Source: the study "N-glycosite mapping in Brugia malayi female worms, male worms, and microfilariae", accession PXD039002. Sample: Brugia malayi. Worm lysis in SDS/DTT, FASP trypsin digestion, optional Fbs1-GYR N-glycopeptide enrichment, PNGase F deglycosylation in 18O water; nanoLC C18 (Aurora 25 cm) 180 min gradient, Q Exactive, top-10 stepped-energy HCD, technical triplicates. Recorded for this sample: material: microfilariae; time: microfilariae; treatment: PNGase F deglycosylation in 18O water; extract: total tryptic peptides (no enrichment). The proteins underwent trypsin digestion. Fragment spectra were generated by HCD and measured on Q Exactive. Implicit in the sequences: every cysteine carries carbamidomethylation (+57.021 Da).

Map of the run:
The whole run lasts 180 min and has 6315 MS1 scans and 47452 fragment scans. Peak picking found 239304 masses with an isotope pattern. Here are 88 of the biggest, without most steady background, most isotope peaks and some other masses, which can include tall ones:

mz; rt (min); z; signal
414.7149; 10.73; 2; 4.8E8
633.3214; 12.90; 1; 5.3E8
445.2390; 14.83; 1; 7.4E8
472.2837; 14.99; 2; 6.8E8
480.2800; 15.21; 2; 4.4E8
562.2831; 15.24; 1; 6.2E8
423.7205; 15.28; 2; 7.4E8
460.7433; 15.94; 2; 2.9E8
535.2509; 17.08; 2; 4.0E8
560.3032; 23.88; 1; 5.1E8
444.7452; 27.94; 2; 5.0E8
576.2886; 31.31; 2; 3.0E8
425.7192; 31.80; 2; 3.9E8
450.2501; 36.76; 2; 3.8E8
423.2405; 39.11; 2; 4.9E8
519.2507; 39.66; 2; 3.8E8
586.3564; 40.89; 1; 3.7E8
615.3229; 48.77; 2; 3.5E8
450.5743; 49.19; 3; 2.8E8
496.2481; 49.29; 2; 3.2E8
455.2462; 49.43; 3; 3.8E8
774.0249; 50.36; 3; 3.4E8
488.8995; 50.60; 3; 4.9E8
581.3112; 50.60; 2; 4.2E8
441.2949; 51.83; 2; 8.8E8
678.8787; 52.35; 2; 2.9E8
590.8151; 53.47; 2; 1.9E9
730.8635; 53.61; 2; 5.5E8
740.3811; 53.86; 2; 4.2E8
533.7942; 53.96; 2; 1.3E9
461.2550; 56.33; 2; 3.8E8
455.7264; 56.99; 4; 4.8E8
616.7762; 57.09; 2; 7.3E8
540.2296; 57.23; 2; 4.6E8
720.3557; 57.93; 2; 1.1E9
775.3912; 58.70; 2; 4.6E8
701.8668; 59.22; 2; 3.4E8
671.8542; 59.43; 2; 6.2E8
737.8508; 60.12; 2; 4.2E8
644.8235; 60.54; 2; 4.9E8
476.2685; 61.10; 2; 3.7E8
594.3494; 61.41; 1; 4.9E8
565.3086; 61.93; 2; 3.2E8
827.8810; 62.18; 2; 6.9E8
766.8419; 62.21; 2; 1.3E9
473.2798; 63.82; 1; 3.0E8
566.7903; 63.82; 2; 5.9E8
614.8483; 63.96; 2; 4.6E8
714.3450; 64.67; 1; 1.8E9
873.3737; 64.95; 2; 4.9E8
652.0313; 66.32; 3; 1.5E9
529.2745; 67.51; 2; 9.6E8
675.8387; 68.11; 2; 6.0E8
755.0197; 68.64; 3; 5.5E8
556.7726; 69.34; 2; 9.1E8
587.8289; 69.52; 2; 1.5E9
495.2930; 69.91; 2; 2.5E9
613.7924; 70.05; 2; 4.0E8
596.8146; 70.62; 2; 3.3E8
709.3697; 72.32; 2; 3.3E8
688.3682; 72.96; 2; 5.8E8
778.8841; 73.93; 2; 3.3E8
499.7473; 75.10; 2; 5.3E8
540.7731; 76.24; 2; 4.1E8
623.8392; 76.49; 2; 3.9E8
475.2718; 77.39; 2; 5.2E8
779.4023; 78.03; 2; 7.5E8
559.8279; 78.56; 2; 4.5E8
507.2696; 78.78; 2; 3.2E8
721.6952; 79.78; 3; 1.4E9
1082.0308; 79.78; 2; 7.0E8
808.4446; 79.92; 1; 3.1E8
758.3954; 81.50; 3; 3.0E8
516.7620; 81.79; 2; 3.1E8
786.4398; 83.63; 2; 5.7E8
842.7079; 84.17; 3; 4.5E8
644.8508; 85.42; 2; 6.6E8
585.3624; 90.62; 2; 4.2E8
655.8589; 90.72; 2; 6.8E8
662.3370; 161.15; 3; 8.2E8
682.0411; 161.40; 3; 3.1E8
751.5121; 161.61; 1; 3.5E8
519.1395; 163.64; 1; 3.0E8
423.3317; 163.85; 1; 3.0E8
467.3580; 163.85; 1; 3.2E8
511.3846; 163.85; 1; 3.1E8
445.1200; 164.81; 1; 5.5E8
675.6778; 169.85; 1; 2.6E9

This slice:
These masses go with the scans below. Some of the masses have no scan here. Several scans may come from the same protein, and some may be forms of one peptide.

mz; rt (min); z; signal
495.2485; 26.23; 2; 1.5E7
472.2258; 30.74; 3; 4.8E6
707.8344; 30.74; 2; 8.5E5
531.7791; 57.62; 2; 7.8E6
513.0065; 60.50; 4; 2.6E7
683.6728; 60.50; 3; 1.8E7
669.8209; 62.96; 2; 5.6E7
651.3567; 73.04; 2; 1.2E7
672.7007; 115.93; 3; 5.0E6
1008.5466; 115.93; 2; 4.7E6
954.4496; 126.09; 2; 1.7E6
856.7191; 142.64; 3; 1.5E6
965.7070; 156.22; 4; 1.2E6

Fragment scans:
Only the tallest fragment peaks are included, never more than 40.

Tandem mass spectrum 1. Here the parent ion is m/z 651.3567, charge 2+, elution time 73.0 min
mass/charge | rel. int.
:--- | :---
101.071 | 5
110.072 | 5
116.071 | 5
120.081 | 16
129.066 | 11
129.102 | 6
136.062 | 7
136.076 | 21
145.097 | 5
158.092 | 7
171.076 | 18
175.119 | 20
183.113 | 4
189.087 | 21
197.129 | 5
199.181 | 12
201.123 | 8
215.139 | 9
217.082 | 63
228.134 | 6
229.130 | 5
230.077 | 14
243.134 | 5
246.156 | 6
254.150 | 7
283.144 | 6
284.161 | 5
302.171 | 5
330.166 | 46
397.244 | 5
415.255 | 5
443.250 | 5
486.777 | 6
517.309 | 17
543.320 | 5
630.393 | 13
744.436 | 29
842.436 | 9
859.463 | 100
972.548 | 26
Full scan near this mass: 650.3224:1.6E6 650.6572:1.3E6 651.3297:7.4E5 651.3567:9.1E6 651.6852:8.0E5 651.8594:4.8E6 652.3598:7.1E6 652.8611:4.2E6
Proposed peptide: TDLIN[Deamidated]NLGTIAR
Conf.: confident, 98%
Labelled peaks:
158.092	y1-NH3
175.119	y1
189.087	a2
197.129	TI-H2O internal
215.139	TI internal
217.082	b2
228.134	NL internal
229.130	y2-NH3
230.077	N[Deamidated]N internal
246.156	y2
302.171	a3
330.166	b3
415.255	a4
443.250	b4
486.777	y9 2+
517.309	y5
543.320	y10 2+
630.393	y6
744.436	y7
859.463	y8
972.548	y9

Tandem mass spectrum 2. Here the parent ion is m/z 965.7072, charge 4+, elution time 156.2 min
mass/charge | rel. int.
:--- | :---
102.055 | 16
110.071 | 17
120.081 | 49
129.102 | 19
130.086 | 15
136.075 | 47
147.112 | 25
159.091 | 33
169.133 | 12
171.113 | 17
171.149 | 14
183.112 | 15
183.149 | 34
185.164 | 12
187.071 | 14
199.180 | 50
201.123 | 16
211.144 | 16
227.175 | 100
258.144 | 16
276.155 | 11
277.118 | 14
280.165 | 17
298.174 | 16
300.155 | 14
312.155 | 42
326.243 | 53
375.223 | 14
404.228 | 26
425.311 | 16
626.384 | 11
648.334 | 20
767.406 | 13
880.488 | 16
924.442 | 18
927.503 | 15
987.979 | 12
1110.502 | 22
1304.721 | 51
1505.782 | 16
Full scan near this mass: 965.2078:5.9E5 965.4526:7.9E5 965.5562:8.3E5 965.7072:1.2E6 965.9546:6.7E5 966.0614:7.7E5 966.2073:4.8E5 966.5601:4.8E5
Proposed peptide: IGEVQMLRPFEDDPIYAPISMDTEGEFESWVEK with an M+2 precursor
Conf.: fairly confident, 90%
Labelled peaks:
102.055	immonium E
120.081	immonium F
129.102	y1-H2O
130.086	y1-NH3
136.075	immonium Y
147.112	y1
159.091	immonium W
171.113	b2
258.144	y2-H2O
276.155	y2
280.165	PIS-H2O internal
298.174	PIS internal
300.155	b3
375.223	y3
648.334	y5
924.442	y7
927.503	b8
987.979	b17 2+
1110.502	y9

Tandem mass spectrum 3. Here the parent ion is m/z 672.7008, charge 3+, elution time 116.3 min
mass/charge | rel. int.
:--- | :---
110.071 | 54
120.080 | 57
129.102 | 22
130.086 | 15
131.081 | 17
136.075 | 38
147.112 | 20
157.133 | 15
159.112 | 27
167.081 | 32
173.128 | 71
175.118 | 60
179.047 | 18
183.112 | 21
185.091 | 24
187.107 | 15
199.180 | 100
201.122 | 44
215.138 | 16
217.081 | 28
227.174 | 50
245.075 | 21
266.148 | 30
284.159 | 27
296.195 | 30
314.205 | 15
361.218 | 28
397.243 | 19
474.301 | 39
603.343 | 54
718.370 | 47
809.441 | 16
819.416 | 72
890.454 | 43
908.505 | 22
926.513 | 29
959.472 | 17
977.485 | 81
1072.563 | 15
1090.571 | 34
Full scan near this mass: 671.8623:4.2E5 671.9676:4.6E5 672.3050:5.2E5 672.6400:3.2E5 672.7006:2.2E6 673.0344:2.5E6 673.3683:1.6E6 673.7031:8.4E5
Proposed peptide: LLSLTDPSVLSATDELSVR
Conf.: confident, 99%
Labelled peaks:
159.112	SV-CO internal
167.081	PS-H2O internal
173.128	LS-CO internal
175.118	y1
183.112	LS-H2O internal
185.091	PS internal
187.107	SV internal
199.180	a2
201.122	LS internal
215.138	LT internal
217.081	TD internal
227.174	b2
245.075	DE internal
266.148	PSV-H2O internal
284.159	PSV internal
296.195	b3-H2O
314.205	b3
361.218	y3
397.243	PSVL internal
474.301	y4
603.343	y5
718.370	y6
809.441	b8-H2O
819.416	y7
890.454	y8
908.505	b9-H2O
926.513	b9
959.472	y9-H2O
977.485	y9
1072.563	y10-H2O
1090.571	y10

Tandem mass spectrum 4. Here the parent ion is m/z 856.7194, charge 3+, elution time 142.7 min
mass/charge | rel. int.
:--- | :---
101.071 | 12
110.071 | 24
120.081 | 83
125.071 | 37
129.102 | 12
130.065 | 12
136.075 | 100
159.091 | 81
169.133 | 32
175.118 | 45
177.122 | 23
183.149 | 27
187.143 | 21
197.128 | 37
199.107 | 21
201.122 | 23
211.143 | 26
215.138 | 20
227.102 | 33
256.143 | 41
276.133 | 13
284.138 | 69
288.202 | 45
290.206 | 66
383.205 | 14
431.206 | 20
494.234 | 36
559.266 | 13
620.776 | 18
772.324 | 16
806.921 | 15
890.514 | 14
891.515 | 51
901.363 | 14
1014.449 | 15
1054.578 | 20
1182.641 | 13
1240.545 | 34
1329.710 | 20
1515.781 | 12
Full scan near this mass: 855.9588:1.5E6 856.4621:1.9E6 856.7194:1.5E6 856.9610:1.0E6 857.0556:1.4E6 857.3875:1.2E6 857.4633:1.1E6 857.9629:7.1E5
Proposed peptide: TLDINCMFLGYPELEYDGFDR
Conf.: fairly confident, 90%
Labelled peaks:
120.081	immonium F
136.075	immonium Y
175.118	y1
187.143	a2
197.128	b2-H2O
215.138	b2
494.234	y4
620.776	y10 2+
772.324	y6
901.363	y7
1014.449	y8
1240.545	y10

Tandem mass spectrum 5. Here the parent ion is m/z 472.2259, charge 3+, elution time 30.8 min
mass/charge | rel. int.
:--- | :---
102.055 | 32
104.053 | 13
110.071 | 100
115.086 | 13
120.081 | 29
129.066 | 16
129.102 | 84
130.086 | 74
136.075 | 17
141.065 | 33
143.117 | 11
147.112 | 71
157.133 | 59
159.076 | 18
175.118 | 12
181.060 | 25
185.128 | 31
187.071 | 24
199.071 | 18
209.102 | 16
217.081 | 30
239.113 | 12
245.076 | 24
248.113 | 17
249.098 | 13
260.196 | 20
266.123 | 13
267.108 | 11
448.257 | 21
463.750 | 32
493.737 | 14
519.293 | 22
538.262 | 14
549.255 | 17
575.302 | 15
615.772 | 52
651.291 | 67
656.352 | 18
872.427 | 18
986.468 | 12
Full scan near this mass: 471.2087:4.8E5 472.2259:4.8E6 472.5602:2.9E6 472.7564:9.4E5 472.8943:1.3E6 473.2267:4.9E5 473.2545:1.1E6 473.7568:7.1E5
Proposed peptide: IADENSEHAGMLK
Conf.: confident, 99%
Labelled peaks:
102.055	immonium E
104.053	immonium M
110.071	immonium H
129.066	AG internal
129.102	y1-H2O
130.086	y1-NH3
147.112	y1
157.133	a2
159.076	AD-CO internal
185.128	b2
187.071	AD internal
199.071	SE-H2O internal
209.102	HA internal
217.081	SE internal
239.113	EH-CO internal
245.076	DE internal
249.098	EH-H2O internal
260.196	y2
266.123	HAG internal
267.108	EH internal
448.257	y4
493.737	y9 2+
519.293	y5
549.255	y10-H2O 2+
615.772	y11 2+
651.291	y12 2+
656.352	y6
872.427	y8
986.468	y9

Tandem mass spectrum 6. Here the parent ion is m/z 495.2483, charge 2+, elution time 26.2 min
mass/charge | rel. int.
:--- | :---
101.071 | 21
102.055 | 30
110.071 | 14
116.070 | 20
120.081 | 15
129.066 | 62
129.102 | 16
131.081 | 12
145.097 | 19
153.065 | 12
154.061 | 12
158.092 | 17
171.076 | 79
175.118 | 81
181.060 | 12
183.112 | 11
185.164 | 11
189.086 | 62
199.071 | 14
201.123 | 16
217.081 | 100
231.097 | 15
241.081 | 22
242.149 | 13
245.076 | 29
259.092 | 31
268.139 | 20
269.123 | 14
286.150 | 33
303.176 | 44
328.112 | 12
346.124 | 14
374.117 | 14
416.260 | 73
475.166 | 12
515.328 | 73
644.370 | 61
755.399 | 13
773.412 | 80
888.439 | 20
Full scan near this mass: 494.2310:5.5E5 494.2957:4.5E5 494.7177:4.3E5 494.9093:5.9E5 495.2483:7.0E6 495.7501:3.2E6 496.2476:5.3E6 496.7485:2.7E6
Proposed peptide: TDEEVIQR
Conf.: confident, 99%
Labelled peaks:
101.071	immonium Q
102.055	immonium E
158.092	y1-NH3
175.118	y1
189.086	a2
199.071	b2-H2O
217.081	b2
231.097	EE-CO internal
241.081	EE-H2O internal
242.149	IQ internal
245.076	DE internal
259.092	EE internal
286.150	y2-NH3
303.176	y2
328.112	b3-H2O
346.124	b3
374.117	DEE internal
416.260	y3
475.166	b4
515.328	y4
644.370	y5
755.399	y6-H2O
773.412	y6
888.439	y7

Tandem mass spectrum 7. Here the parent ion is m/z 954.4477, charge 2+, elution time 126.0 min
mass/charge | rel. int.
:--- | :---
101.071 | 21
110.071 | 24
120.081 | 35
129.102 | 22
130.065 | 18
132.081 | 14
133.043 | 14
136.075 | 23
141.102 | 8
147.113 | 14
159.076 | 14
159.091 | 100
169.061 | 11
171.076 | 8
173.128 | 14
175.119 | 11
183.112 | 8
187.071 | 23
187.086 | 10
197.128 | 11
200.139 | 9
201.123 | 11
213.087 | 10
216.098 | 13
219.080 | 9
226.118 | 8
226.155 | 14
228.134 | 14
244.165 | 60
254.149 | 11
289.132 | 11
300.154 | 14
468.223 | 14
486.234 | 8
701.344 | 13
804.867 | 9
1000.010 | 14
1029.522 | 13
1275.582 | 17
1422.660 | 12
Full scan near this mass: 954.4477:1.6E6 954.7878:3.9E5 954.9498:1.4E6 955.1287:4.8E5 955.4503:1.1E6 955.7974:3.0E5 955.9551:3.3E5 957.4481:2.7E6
Proposed peptide: EGIWFDMSQLNLDDPK
Conf.: confident, 99%
Labelled peaks:
101.071	immonium Q
120.081	immonium F
129.102	y1-H2O
147.113	y1
159.076	a2
159.091	immonium W
169.061	b2-H2O
187.071	b2
200.139	LN-CO internal
213.087	DP internal
216.098	SQ internal
219.080	MS internal
226.155	y2-H2O
228.134	LN internal
244.165	y2
300.154	b3
468.223	b4-H2O
486.234	b4
701.344	y6
804.867	y13 2+
1029.522	y9
1275.582	y11
1422.660	y12

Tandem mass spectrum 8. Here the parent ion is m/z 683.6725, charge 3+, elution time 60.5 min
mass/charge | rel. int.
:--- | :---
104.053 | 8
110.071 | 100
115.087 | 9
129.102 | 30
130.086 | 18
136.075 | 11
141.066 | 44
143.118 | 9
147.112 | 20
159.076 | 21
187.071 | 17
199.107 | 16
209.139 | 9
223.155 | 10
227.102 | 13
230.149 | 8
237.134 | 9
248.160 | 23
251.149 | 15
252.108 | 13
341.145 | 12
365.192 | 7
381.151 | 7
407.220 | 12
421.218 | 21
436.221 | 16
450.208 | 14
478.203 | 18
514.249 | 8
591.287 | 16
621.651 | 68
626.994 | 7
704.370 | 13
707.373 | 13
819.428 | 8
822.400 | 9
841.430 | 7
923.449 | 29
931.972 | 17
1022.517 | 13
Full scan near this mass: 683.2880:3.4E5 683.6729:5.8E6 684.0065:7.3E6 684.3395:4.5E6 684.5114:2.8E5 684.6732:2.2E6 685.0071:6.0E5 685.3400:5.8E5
Proposed peptide: ADPENHILHVTDTGIGMTK
Conf.: fairly confident, 90%
Labelled peaks:
104.053	immonium M
110.071	immonium H
129.102	y1-H2O
130.086	y1-NH3
147.112	y1
159.076	a2
187.071	b2
199.107	PE-CO internal
209.139	HV-CO internal
223.155	HI-CO internal
227.102	PE internal
230.149	y2-H2O
237.134	HV internal
248.160	y2
251.149	HI internal
252.108	NH internal
341.145	PEN internal
365.192	NHI internal
381.151	ENH internal
436.221	y4
478.203	PENH internal
514.249	b9 2+
591.287	PENHI internal
621.651	y17 3+
704.370	PENHIL internal
707.373	y7
822.400	y8
923.449	y9
931.972	y17 2+
1022.517	y10

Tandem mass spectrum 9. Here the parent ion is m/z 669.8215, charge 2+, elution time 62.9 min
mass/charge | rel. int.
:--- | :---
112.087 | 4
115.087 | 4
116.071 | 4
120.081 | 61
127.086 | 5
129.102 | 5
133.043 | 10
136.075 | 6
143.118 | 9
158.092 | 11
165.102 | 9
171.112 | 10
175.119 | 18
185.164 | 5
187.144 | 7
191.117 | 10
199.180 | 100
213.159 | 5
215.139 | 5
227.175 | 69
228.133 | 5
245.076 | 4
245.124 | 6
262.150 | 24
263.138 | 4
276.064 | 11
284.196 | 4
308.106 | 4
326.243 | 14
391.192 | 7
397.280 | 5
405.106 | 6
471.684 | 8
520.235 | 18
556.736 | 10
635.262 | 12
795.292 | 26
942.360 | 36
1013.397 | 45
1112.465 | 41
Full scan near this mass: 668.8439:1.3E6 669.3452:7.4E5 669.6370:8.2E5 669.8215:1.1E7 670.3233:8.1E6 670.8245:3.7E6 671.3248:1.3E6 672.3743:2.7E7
Proposed peptide: LIVAFCDEESR
Conf.: confident, 99%
Labelled peaks:
112.087	immonium R-NH3
120.081	immonium F
133.043	immonium C(cam)
143.118	VA-CO internal
158.092	y1-NH3
171.112	VA internal
175.119	y1
185.164	IV-CO internal
199.180	a2
213.159	IV internal
227.175	b2
245.076	DE internal
245.124	y2-NH3
262.150	y2
276.064	CD internal
284.196	IVA internal
308.106	FC internal
326.243	b3
391.192	y3
397.280	b4
405.106	CDE internal
471.684	y7 2+
520.235	y4
556.736	y9 2+
635.262	y5
795.292	y6
942.360	y7
1013.397	y8
1112.465	y9

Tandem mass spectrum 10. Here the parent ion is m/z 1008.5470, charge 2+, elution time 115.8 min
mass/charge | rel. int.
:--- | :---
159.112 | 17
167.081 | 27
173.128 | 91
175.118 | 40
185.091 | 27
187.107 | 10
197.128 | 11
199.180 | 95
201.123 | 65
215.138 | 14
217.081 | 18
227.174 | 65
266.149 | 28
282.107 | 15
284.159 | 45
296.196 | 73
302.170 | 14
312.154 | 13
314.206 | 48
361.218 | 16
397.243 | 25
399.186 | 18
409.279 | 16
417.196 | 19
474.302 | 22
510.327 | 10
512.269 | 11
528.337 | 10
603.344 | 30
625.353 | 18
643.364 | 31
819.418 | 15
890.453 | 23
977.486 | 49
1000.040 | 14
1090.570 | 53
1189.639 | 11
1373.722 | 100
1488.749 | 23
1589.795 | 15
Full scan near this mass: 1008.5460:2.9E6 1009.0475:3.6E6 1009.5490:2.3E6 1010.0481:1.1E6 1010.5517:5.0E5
Same neutral mass as scan 3, in a different charge state. Recurring here: that scan's y1, y3, y4, y5, y7, y8, y9 and y10.
Proposed peptide: LLSLTDPSVLSATDELSVR
Conf.: confident, 99%
Labelled peaks:
159.112	SV-CO internal
167.081	PS-H2O internal
173.128	LS-CO internal
175.118	y1
185.091	PS internal
187.107	SV internal
197.128	LT-H2O internal
199.180	a2
201.123	LS internal
215.138	LT internal
217.081	TD internal
227.174	b2
266.149	PSV-H2O internal
284.159	PSV internal
296.196	b3-H2O
302.170	SLT internal
314.206	b3
361.218	y3
397.243	PSVL internal
399.186	DPSV internal
409.279	b4-H2O
417.196	SLTD internal
474.302	y4
510.327	b5-H2O
528.337	b5
603.344	y5
625.353	b6-H2O
643.364	b6
819.418	y7
890.453	y8
977.486	y9
1090.570	y10
1189.639	y11
1373.722	y13
1488.749	y14
1589.795	y15

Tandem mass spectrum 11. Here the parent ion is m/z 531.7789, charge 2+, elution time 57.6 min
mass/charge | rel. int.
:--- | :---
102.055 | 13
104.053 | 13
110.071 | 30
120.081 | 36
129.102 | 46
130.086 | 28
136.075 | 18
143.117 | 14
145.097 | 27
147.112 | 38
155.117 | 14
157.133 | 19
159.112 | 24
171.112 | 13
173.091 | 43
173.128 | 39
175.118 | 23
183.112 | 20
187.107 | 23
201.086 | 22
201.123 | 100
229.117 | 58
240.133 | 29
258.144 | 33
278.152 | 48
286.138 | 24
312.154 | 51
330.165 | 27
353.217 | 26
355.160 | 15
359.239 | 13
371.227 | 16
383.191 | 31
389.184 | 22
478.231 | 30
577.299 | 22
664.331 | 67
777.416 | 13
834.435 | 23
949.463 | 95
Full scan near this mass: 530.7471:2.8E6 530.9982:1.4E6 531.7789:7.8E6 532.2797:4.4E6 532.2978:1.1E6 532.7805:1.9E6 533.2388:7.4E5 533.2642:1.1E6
Proposed peptide: LDGLSVAEMK
Conf.: confident, 99%
Labelled peaks:
102.055	immonium E
104.053	immonium M
129.102	y1-H2O
130.086	y1-NH3
143.117	GL-CO internal
147.112	y1
159.112	SV-CO internal
171.112	GL internal
173.091	AE-CO internal
187.107	SV internal
201.086	AE internal
201.123	a2
229.117	b2
258.144	a3
278.152	y2
286.138	b3
371.227	LSVA internal
389.184	y3-H2O
478.231	y4
577.299	y5
664.331	y6
777.416	y7
834.435	y8
949.463	y9

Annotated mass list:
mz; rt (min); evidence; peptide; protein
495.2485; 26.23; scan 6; TDEEVIQR; bma-enpl-1
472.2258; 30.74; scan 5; IADENSEHAGMLK; bma-csq-1
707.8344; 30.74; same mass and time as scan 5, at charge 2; IADENSEHAGMLK; bma-csq-1
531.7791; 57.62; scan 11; LDGLSVAEMK; bma-enpl-1
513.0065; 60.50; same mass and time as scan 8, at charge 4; ADPENHILHVTDTGIGMTK; bma-enpl-1
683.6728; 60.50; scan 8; ADPENHILHVTDTGIGMTK; bma-enpl-1
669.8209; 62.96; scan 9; LIVAFCDEESR; bma-csq-1
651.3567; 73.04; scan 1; TDLIN[Deamidated]NLGTIAR; bma-enpl-1
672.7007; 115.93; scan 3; LLSLTDPSVLSATDELSVR; bma-enpl-1
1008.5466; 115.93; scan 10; LLSLTDPSVLSATDELSVR; bma-enpl-1
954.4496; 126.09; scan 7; EGIWFDMSQLNLDDPK; bma-csq-1
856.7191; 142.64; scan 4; TLDINCMFLGYPELEYDGFDR; bma-csq-1
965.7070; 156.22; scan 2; IGEVQMLRPFEDDPIYAPISMDTEGEFESWVEK with an M+2 precursor; bma-csq-1

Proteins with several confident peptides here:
- Scans 1, 3, 6, 8, 10 and 11: 5 peptides of BMA-ENPL-1, isoform b (bma-enpl-1, A0A1P6C609). These scans cover residues 52-59, 66-75, 125-143 and 146-176 of its 789 residues.
- Scans 2, 4, 5, 7 and 9: 5 peptides of Calsequestrin (bma-csq-1, A0A0H5SQK7). These scans cover residues 24-44, 221-253, 280-290, 302-314 and 353-368 of its 419 residues.